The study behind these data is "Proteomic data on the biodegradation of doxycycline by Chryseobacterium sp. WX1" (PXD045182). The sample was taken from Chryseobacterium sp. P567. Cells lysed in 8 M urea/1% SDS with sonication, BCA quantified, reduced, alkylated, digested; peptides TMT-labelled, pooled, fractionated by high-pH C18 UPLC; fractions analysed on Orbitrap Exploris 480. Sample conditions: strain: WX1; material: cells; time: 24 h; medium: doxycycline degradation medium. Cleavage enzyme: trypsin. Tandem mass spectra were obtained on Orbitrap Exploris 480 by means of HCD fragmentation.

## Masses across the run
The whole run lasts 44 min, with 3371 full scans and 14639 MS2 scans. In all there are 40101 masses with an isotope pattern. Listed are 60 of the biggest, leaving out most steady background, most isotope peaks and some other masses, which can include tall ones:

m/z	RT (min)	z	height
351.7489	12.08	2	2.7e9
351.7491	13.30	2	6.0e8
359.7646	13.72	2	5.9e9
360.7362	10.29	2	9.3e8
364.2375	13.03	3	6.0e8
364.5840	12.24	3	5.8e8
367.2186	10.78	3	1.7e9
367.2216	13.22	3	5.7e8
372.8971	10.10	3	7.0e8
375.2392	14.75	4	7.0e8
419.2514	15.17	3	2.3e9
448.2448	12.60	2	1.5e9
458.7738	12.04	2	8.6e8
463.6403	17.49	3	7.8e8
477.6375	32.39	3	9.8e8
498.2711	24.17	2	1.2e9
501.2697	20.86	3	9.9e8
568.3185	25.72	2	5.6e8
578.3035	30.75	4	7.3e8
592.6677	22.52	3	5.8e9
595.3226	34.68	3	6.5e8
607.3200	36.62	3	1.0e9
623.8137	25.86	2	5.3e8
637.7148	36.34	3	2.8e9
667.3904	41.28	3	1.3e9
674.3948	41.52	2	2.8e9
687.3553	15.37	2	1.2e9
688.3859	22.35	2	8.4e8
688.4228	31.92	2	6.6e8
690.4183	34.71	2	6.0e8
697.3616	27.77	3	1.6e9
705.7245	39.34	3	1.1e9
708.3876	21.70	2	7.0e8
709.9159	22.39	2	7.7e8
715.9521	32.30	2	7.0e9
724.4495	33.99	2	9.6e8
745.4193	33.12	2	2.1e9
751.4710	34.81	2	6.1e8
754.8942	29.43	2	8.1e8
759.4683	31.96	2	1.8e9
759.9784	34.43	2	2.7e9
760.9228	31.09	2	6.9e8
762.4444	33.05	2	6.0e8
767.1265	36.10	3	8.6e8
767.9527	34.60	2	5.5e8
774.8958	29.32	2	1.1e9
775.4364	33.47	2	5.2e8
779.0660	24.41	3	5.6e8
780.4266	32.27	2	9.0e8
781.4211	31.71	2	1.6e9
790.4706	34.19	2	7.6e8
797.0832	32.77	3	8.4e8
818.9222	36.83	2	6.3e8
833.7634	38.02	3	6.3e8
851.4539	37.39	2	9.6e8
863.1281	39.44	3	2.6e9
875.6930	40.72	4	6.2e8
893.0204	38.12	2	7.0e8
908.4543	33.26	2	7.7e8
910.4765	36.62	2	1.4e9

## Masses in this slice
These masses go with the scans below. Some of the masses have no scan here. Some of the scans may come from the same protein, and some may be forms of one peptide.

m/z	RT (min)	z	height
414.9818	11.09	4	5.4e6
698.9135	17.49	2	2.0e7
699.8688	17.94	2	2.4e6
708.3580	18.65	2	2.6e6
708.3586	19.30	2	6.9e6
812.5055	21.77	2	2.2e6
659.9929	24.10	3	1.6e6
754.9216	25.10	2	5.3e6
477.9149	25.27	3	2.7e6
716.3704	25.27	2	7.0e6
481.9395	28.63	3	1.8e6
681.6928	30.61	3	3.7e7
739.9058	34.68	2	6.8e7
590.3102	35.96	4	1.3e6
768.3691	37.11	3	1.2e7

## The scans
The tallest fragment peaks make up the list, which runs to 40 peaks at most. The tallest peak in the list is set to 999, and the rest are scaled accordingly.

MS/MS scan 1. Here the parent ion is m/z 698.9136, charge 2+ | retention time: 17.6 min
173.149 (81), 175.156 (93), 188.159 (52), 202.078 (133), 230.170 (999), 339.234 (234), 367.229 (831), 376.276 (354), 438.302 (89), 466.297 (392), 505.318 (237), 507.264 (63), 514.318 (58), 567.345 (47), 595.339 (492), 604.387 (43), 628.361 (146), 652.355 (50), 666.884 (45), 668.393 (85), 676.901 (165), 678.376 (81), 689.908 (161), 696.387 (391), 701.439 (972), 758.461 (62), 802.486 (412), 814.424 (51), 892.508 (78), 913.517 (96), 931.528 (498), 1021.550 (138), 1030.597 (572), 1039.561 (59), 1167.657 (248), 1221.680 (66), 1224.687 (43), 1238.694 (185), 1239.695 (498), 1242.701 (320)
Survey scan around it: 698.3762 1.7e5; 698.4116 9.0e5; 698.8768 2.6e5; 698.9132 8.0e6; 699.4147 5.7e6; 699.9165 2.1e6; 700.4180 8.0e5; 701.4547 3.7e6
Possible sequences:
1. (tmt)-HVETPVEK(tmt)	0.99
Source protein: LysM peptidoglycan-binding domain-containing protein (EU348_17210, A0A411DU55, Chryseobacterium indologenes)
Peak identities:
173.149 81 unknown
175.156 93 unknown
188.159 52 unknown
202.078 133 unknown
230.170 999 intact tag
339.234 234 a1
367.229 831 b1
376.276 354 y1
438.302 89 a2
466.297 392 b2
505.318 237 y2
507.264 63 unknown
514.318 58 unknown
567.345 47 a3
595.339 492 b3
604.387 43 y3
628.361 146 unknown
652.355 50 unknown
666.884 45 unknown
668.393 85 a4
676.901 165 unknown
678.376 81 b4-18
689.908 161 p-18(2+)
696.387 391 b4
701.439 972 y4
758.461 62 unknown
802.486 412 y5
814.424 51 unknown
892.508 78 b6
913.517 96 y6-18
931.528 498 y6
1021.550 138 b7
1030.597 572 y7
1039.561 59 unknown
1167.657 248 unknown
1221.680 66 unknown
1224.687 43 unknown
1238.694 185 unknown
1239.695 498 unknown
1242.701 320 unknown

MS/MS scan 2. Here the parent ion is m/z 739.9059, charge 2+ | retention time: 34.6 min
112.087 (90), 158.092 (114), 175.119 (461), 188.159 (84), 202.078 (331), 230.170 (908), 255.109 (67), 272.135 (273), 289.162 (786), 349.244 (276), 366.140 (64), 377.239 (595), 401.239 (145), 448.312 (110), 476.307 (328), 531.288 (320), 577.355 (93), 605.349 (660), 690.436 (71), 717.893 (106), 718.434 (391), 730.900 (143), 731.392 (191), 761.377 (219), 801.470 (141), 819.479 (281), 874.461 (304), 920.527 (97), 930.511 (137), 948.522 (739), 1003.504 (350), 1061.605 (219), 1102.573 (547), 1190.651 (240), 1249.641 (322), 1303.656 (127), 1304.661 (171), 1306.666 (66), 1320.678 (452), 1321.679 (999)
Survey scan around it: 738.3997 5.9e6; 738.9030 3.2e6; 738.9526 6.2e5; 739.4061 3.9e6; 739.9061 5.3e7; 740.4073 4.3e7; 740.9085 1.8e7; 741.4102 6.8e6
Possible sequences:
1. (tmt)-FVEITEIENR	0.99
Source protein: Ketoacyl-ACP synthase III (EU348_09125, A0A411DLU5, Chryseobacterium indologenes)
Peak identities:
112.087 90 imm. R-17
158.092 114 y1-17
175.119 461 y1
188.159 84 unknown
202.078 331 unknown
230.170 908 intact tag
255.109 67 unknown
272.135 273 y2-17
289.162 786 y2
349.244 276 a1
366.140 64 unknown
377.239 595 b1
401.239 145 unknown
448.312 110 a2
476.307 328 b2
531.288 320 y4
577.355 93 a3
605.349 660 b3
690.436 71 a4
717.893 106 unknown
718.434 391 b4
730.900 143 p-18(2+)
731.392 191 p-17(2+)
761.377 219 y6
801.470 141 b5-18
819.479 281 b5
874.461 304 y7
920.527 97 a6
930.511 137 b6-18
948.522 739 b6
1003.504 350 y8
1061.605 219 b7
1102.573 547 y9
1190.651 240 b8
1249.641 322 unknown
1303.656 127 unknown
1304.661 171 unknown
1306.666 66 unknown
1320.678 452 unknown
1321.679 999 unknown

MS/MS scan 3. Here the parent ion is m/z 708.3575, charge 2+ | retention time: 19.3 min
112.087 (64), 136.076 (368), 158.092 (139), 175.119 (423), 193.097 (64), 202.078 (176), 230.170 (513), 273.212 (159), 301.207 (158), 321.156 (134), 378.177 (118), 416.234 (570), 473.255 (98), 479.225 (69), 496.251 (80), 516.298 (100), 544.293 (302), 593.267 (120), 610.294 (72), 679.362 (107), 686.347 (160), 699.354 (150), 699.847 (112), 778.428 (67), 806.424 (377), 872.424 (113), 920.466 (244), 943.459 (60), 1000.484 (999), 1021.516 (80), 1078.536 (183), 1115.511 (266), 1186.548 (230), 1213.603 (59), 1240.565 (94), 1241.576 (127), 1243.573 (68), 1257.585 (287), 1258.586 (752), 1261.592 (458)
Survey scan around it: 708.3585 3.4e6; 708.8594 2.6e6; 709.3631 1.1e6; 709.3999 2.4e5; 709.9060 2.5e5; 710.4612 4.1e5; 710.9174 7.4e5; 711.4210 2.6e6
Possible sequences:
1. (tmt)-AN(deam)GAYVNTGYR	0.99
Source protein: LysM peptidoglycan-binding domain-containing protein (EU348_17210, A0A411DU55, Chryseobacterium indologenes)
Peak identities:
112.087 64 imm. R-17
136.076 368 imm. Y
158.092 139 y1-17
175.119 423 y1
193.097 64 unknown
202.078 176 unknown
230.170 513 intact tag
273.212 159 a1
301.207 158 b1
321.156 134 y2-17
378.177 118 y3-17
416.234 570 b2
473.255 98 b3
479.225 69 y4-17
496.251 80 y4
516.298 100 a4
544.293 302 b4
593.267 120 y5-17
610.294 72 y5
679.362 107 unknown
686.347 160 unknown
699.354 150 p-18(2+)
699.847 112 p-17(2+)
778.428 67 a6
806.424 377 b6
872.424 113 y7
920.466 244 b7
943.459 60 y8
1000.484 999 y9
1021.516 80 b8
1078.536 183 b9
1115.511 266 y10
1186.548 230 unknown
1213.603 59 unknown
1240.565 94 unknown
1241.576 127 unknown
1243.573 68 unknown
1257.585 287 unknown
1258.586 752 unknown
1261.592 458 unknown

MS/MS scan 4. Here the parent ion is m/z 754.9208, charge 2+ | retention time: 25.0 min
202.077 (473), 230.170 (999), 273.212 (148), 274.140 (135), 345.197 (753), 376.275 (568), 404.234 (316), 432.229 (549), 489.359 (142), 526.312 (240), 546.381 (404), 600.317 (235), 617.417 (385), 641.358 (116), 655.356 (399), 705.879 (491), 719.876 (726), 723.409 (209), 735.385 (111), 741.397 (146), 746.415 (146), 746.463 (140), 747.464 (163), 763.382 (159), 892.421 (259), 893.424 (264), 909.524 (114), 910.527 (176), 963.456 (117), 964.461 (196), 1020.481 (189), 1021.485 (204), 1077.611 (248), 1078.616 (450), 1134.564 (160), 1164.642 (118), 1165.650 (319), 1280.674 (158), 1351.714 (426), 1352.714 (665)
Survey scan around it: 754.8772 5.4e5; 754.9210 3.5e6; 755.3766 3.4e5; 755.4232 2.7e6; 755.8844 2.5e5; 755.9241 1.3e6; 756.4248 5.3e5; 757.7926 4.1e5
Possible sequences:
1. (tmt)-DSPAYEAGLK(tmt)	0.99
Source protein: PDZ domain-containing protein (EU348_16690, A0A411DQX8, Chryseobacterium indologenes)
Peak identities:
202.077 473 unknown
230.170 999 intact tag
273.212 148 unknown
274.140 135 unknown
345.197 753 b1
376.275 568 y1
404.234 316 a2
432.229 549 b2
489.359 142 y2
526.312 240 unknown
546.381 404 y3
600.317 235 b4
617.417 385 y4
641.358 116 unknown
655.356 399 unknown
705.879 491 unknown
719.876 726 unknown
723.409 209 unknown
735.385 111 a5
741.397 146 unknown
746.415 146 unknown
746.463 140 y5
747.464 163 unknown
763.382 159 b5
892.421 259 b6
893.424 264 b6 iso1
909.524 114 y6
910.527 176 unknown
963.456 117 b7
964.461 196 unknown
1020.481 189 b8
1021.485 204 b8 iso1
1077.611 248 y8
1078.616 450 unknown
1134.564 160 unknown
1164.642 118 y9
1165.650 319 unknown
1280.674 158 unknown
1351.714 426 unknown
1352.714 665 unknown

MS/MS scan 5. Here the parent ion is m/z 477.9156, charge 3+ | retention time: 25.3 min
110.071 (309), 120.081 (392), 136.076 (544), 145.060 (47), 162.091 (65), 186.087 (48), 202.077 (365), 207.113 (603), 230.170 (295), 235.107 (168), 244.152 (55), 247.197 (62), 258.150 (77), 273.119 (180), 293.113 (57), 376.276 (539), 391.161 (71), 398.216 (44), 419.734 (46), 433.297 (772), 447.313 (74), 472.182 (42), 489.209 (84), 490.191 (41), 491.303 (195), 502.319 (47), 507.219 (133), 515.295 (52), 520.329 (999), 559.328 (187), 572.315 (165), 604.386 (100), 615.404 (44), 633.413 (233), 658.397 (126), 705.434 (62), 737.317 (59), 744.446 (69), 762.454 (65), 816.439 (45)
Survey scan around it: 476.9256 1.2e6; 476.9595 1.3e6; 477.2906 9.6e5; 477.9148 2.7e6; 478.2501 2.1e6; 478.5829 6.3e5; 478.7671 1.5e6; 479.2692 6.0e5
Possible sequences:
1. SFSNAYELSGK(tmt)	0.99
Source protein: 3-phosphoglycerate dehydrogenase (EU348_21270, A0A411DT63, Chryseobacterium indologenes)
Peak identities:
110.071 309 unknown
120.081 392 imm. F
136.076 544 imm. Y
145.060 47 SG internal
162.091 65 unknown
186.087 48 NA internal
202.077 365 unknown
207.113 603 a2
230.170 295 intact tag
235.107 168 b2
244.152 55 unknown
247.197 62 unknown
258.150 77 unknown
273.119 180 SNA internal
293.113 57 YE internal
376.276 539 y1
391.161 71 unknown
398.216 44 unknown
419.734 46 unknown
433.297 772 y2
447.313 74 unknown
472.182 42 unknown
489.209 84 b5-18
490.191 41 b5-17
491.303 195 unknown
502.319 47 y3-18
507.219 133 b5
515.295 52 unknown
520.329 999 y3
559.328 187 unknown
572.315 165 unknown
604.386 100 unknown
615.404 44 y4-18
633.413 233 y4
658.397 126 unknown
705.434 62 unknown
737.317 59 unknown
744.446 69 y5-18
762.454 65 y5
816.439 45 unknown

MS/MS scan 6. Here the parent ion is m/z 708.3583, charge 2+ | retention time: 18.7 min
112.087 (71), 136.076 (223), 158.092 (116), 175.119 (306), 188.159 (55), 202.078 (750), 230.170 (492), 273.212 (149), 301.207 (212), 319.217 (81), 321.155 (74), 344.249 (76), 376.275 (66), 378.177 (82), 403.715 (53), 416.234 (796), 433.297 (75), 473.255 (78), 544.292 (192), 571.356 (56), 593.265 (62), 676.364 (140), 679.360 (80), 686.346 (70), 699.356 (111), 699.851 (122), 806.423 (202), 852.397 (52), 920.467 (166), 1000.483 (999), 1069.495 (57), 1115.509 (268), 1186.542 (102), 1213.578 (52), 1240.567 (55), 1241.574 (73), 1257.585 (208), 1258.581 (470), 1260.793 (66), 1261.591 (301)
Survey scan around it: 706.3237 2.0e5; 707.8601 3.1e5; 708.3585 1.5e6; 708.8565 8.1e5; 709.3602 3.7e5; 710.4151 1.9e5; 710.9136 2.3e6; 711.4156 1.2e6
Same precursor as scan 3. The peaks in common include that scan's b2, b3, b4, b6, b7, y1, y9 and y10.
Possible sequences:
1. (tmt)-AN(deam)GAYVNTGYR	0.99
Source protein: LysM peptidoglycan-binding domain-containing protein (EU348_17210, A0A411DU55, Chryseobacterium indologenes)
Peak identities:
112.087 71 imm. R-17
136.076 223 imm. Y
158.092 116 y1-17
175.119 306 y1
188.159 55 unknown
202.078 750 unknown
230.170 492 intact tag
273.212 149 a1
301.207 212 b1
319.217 81 unknown
321.155 74 y2-17
344.249 76 unknown
376.275 66 unknown
378.177 82 y3-17
403.715 53 unknown
416.234 796 b2
433.297 75 unknown
473.255 78 b3
544.292 192 b4
571.356 56 unknown
593.265 62 y5-17
676.364 140 unknown
679.360 80 unknown
686.346 70 unknown
699.356 111 p-18(2+)
699.851 122 p-17(2+)
806.423 202 b6
852.397 52 unknown
920.467 166 b7
1000.483 999 y9
1069.495 57 unknown
1115.509 268 y10
1186.542 102 unknown
1213.578 52 unknown
1240.567 55 unknown
1241.574 73 unknown
1257.585 208 unknown
1258.581 470 unknown
1260.793 66 unknown
1261.591 301 unknown

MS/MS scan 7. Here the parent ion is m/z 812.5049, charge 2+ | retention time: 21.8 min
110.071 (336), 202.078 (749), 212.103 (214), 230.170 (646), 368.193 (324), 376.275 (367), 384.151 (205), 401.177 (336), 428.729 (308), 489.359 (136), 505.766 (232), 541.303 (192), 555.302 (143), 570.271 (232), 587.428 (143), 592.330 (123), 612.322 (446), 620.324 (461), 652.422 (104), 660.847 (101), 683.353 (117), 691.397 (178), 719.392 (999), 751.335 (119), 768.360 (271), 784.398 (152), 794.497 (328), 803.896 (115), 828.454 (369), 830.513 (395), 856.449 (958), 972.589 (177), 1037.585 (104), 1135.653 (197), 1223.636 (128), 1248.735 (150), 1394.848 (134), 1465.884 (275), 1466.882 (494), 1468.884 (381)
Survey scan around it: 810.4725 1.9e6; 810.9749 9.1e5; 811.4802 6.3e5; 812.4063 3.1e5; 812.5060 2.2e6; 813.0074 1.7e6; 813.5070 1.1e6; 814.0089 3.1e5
Possible sequences:
1. (tmt)-K(tmt)QDAAYIK(tmt)	0.98
Source protein: LysM peptidoglycan-binding domain-containing protein (EU348_17210, A0A411DU55, Chryseobacterium indologenes)
Peak identities:
110.071 336 unknown
202.078 749 unknown
212.103 214 unknown
230.170 646 intact tag
368.193 324 unknown
376.275 367 y1
384.151 205 unknown
401.177 336 unknown
428.729 308 unknown
489.359 136 y2
505.766 232 unknown
541.303 192 unknown
555.302 143 unknown
570.271 232 unknown
587.428 143 b1
592.330 123 unknown
612.322 446 unknown
620.324 461 unknown
652.422 104 y3
660.847 101 unknown
683.353 117 unknown
691.397 178 unknown
719.392 999 unknown
751.335 119 unknown
768.360 271 unknown
784.398 152 unknown
794.497 328 y5
803.896 115 unknown
828.454 369 unknown
830.513 395 b3
856.449 958 unknown
972.589 177 b5
1037.585 104 y7
1135.653 197 b6
1223.636 128 unknown
1248.735 150 b7
1394.848 134 unknown
1465.884 275 unknown
1466.882 494 unknown
1468.884 381 unknown

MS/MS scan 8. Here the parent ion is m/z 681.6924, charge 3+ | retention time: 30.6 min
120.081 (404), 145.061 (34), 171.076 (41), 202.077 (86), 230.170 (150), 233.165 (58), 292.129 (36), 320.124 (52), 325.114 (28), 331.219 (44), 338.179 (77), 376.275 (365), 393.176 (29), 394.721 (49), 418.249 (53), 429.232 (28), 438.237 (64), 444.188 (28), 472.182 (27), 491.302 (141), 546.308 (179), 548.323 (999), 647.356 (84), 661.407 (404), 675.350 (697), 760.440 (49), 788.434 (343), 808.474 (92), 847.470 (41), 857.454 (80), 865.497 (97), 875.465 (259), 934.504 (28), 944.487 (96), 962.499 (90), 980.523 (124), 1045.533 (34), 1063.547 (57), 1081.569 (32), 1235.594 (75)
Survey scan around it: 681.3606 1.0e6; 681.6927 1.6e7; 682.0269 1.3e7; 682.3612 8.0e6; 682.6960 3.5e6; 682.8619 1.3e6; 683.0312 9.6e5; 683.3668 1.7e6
Possible sequences:
1. (tmt)-TSQELSSTN(deam)GFLGDK(tmt)	0.99
Source protein: Glucose-1-phosphate thymidylyltransferase (EU348_01515, A0A411DTS6, Chryseobacterium indologenes)
Peak identities:
120.081 404 imm. F
145.061 34 unknown
171.076 41 unknown
202.077 86 unknown
230.170 150 intact tag
233.165 58 unknown
292.129 36 unknown
320.124 52 N(deam)GF internal
325.114 28 unknown
331.219 44 b1
338.179 77 unknown
376.275 365 y1
393.176 29 unknown
394.721 49 unknown
418.249 53 b2
429.232 28 unknown
438.237 64 unknown
444.188 28 unknown
472.182 27 unknown
491.302 141 y2
546.308 179 b3
548.323 999 y3
647.356 84 a4
661.407 404 y4
675.350 697 b4
760.440 49 a5
788.434 343 b5
808.474 92 y5
847.470 41 a6
857.454 80 b6-18
865.497 97 y6
875.465 259 b6
934.504 28 a7
944.487 96 b7-18
962.499 90 b7
980.523 124 y7
1045.533 34 b8-18
1063.547 57 b8
1081.569 32 y8
1235.594 75 b10

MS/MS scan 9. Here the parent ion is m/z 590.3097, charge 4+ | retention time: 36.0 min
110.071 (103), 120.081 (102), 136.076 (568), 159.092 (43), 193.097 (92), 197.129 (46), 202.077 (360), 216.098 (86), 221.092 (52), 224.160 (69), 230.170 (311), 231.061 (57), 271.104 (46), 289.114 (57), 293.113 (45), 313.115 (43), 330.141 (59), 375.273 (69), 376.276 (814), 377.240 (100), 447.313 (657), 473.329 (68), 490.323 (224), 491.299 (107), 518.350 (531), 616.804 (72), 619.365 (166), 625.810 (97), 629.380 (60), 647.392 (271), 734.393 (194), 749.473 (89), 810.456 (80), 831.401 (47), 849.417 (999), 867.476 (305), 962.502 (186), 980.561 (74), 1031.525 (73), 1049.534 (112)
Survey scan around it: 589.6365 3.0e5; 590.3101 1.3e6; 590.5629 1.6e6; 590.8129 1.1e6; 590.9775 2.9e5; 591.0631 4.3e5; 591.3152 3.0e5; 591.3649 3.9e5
Possible sequences:
1. (tmt)-FIEDDLSNSQIGYEAAK(tmt)	0.99
Source protein: Ketoacyl-ACP synthase III (EU348_09125, A0A411DLU5, Chryseobacterium indologenes)
Peak identities:
110.071 103 unknown
120.081 102 imm. F
136.076 568 imm. Y
159.092 43 unknown
193.097 92 GY-28 internal
197.129 46 unknown
202.077 360 unknown
216.098 86 SQ internal
221.092 52 GY internal
224.160 69 y2(2+)
230.170 311 intact tag
231.061 57 DD internal
271.104 46 SNS-18 internal
289.114 57 SNS internal
293.113 45 YE internal
313.115 43 unknown
330.141 59 NSQ internal
375.273 69 unknown
376.276 814 y1
377.240 100 b1
447.313 657 y2
473.329 68 unknown
490.323 224 b2
491.299 107 unknown
518.350 531 y3
616.804 72 unknown
619.365 166 b3
625.810 97 unknown
629.380 60 y4-18
647.392 271 y4
734.393 194 b4
749.473 89 unknown
810.456 80 y5
831.401 47 b5-18
849.417 999 b5
867.476 305 y6
962.502 186 b6
980.561 74 y7
1031.525 73 b7-18
1049.534 112 b7

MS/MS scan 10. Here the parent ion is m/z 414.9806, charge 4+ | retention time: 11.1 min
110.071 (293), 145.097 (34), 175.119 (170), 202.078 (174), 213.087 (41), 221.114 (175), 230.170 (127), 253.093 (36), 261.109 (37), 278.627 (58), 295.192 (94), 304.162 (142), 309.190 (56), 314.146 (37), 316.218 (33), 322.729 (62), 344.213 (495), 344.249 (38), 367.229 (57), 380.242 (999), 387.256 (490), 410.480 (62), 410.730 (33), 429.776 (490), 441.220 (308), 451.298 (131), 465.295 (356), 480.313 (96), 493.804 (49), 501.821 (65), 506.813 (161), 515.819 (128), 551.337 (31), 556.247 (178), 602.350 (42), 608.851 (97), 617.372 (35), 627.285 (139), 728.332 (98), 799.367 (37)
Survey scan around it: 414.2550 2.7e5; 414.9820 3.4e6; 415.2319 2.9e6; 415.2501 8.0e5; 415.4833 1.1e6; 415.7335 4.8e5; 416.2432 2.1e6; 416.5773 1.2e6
Possible sequences:
1. (tmt)-GK(tmt)DVATADHER	0.99
Source protein: DUF6261 family protein (QX233_15585, A0AAJ1VLK4, Chryseobacterium gambrini)
Peak identities:
110.071 293 imm. H
145.097 34 unknown
175.119 170 y1
202.078 174 unknown
213.087 41 unknown
221.114 175 y3(2+)
230.170 127 intact tag
253.093 36 DH internal
261.109 37 unknown
278.627 58 y4(2+)
295.192 94 unknown
304.162 142 y2
309.190 56 unknown
314.146 37 y5(2+)
316.218 33 unknown
322.729 62 b2(2+)
344.213 495 unknown
344.249 38 unknown
367.229 57 unknown
380.242 999 b3(2+)
387.256 490 unknown
410.480 62 p-18(4+)
410.730 33 p-17(4+)
429.776 490 b4(2+)
441.220 308 y3
451.298 131 unknown
465.295 356 b5(2+)
480.313 96 unknown
493.804 49 unknown
501.821 65 unknown
506.813 161 b6-18(2+)
515.819 128 b6(2+)
551.337 31 b7(2+)
556.247 178 y4
602.350 42 unknown
608.851 97 b8(2+)
617.372 35 unknown
627.285 139 y5
728.332 98 y6
799.367 37 y7

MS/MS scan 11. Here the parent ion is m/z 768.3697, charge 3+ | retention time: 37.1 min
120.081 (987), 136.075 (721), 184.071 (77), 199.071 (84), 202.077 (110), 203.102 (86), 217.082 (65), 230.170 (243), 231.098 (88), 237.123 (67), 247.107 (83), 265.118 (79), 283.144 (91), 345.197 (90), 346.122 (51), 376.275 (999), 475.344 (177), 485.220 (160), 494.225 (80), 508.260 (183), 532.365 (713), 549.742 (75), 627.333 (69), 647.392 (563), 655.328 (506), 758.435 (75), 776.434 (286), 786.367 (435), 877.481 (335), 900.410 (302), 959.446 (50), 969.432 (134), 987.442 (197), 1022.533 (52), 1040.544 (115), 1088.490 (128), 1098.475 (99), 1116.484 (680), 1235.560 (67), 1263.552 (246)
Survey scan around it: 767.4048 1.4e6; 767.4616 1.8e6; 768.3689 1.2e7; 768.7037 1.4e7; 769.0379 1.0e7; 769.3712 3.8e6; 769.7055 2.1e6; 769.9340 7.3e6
Possible sequences:
1. (tmt)-DYFMNSEFYTEDGVK(tmt)	0.99
Source protein: Ketoacyl-ACP synthase III (EU348_09125, A0A411DLU5, Chryseobacterium indologenes)
Peak identities:
120.081 987 imm. F
136.075 721 imm. Y
184.071 77 unknown
199.071 84 SE-18 internal
202.077 110 unknown
203.102 86 TE-28 internal
217.082 65 SE internal
230.170 243 intact tag
231.098 88 TE internal
237.123 67 YT-28 internal
247.107 83 YT-18 internal
265.118 79 YT internal
283.144 91 unknown
345.197 90 b1
346.122 51 TED internal
376.275 999 y1
475.344 177 y2
485.220 160 unknown
494.225 80 unknown
508.260 183 b2
532.365 713 y3
549.742 75 unknown
627.333 69 a3
647.392 563 y4
655.328 506 b3
758.435 75 unknown
776.434 286 y5
786.367 435 b4
877.481 335 y6
900.410 302 b5
959.446 50 a6
969.432 134 b6-18
987.442 197 b6
1022.533 52 y7-18
1040.544 115 y7
1088.490 128 a7
1098.475 99 b7-18
1116.484 680 b7
1235.560 67 a8
1263.552 246 b8

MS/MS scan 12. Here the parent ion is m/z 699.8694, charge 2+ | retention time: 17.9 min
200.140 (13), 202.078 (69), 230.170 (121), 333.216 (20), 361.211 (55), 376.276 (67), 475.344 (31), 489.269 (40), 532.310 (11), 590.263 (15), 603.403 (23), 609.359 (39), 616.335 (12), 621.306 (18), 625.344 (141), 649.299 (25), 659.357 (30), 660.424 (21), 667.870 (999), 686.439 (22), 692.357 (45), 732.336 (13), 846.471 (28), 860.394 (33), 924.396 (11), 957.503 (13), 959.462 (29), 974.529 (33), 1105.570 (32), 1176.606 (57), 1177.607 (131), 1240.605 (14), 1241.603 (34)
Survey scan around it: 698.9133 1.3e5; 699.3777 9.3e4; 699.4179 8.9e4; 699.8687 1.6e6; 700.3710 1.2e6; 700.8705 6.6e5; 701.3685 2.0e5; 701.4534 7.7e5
Possible sequences:
1. (tmt)-MQC(cam)M(ox)QVK(tmt)	0.90
Source protein: DUF4377 domain-containing protein (EU348_06130, A0A411DTY4, Chryseobacterium indologenes)
Peak identities:
200.140 13 unknown
202.078 69 unknown
230.170 121 intact tag
333.216 20 a1
361.211 55 b1
376.276 67 y1
475.344 31 y2
489.269 40 b2
532.310 11 unknown
590.263 15 unknown
603.403 23 y3
609.359 39 unknown
616.335 12 unknown
621.306 18 a3
625.344 141 unknown
649.299 25 b3
659.357 30 unknown
660.424 21 unknown
667.870 999 p-64(2+)
686.439 22 y4-64
692.357 45 unknown
732.336 13 b4-64
846.471 28 y5-64
860.394 33 b5-64
924.396 11 b5
957.503 13 unknown
959.462 29 b6-64
974.529 33 y6-64
1105.570 32 unknown
1176.606 57 unknown
1177.607 131 unknown
1240.605 14 unknown
1241.603 34 unknown

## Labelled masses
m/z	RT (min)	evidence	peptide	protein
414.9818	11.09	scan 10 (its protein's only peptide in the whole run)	(tmt)-GK(tmt)DVATADHER	DUF6261 family protein (A0AAJ1VLK4) (rests on one peptide)
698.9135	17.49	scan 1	(tmt)-HVETPVEK(tmt)	LysM peptidoglycan-binding domain-containing protein (A0A411DU55)
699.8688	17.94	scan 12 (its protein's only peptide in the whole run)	(tmt)-MQC(cam)M(ox)QVK(tmt)	DUF4377 domain-containing protein (A0A411DTY4) (rests on one peptide)
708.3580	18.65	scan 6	(tmt)-AN(deam)GAYVNTGYR	LysM peptidoglycan-binding domain-containing protein (A0A411DU55)
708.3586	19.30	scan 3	(tmt)-AN(deam)GAYVNTGYR	LysM peptidoglycan-binding domain-containing protein (A0A411DU55)
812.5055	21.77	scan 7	(tmt)-K(tmt)QDAAYIK(tmt)	LysM peptidoglycan-binding domain-containing protein (A0A411DU55)
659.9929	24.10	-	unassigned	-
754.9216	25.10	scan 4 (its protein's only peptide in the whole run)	(tmt)-DSPAYEAGLK(tmt)	PDZ domain-containing protein (A0A411DQX8) (rests on one peptide)
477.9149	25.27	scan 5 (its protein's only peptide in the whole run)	SFSNAYELSGK(tmt)	3-phosphoglycerate dehydrogenase (A0A411DT63) (rests on one peptide)
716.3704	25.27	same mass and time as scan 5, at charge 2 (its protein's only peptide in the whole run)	SFSNAYELSGK(tmt)	3-phosphoglycerate dehydrogenase (A0A411DT63) (rests on one peptide)
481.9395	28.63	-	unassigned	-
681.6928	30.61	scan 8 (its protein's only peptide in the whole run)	(tmt)-TSQELSSTN(deam)GFLGDK(tmt)	Glucose-1-phosphate thymidylyltransferase (A0A411DTS6) (rests on one peptide)
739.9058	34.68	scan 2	(tmt)-FVEITEIENR	Ketoacyl-ACP synthase III (A0A411DLU5)
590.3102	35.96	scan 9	(tmt)-FIEDDLSNSQIGYEAAK(tmt)	Ketoacyl-ACP synthase III (A0A411DLU5)
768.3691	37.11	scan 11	(tmt)-DYFMNSEFYTEDGVK(tmt)	Ketoacyl-ACP synthase III (A0A411DLU5)

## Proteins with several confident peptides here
- Scans 1, 3, 6 and 7: 3 peptides of LysM peptidoglycan-binding domain-containing protein (EU348_17210, A0A411DU55, Chryseobacterium indologenes). These scans cover residues 145-152, 300-307 and 627-637 of its 643 residues.
- Scans 2, 9 and 11: 3 peptides of Ketoacyl-ACP synthase III (EU348_09125, A0A411DLU5, Chryseobacterium indologenes). These scans cover residues 21-35, 47-56 and 58-74 of its 357 residues.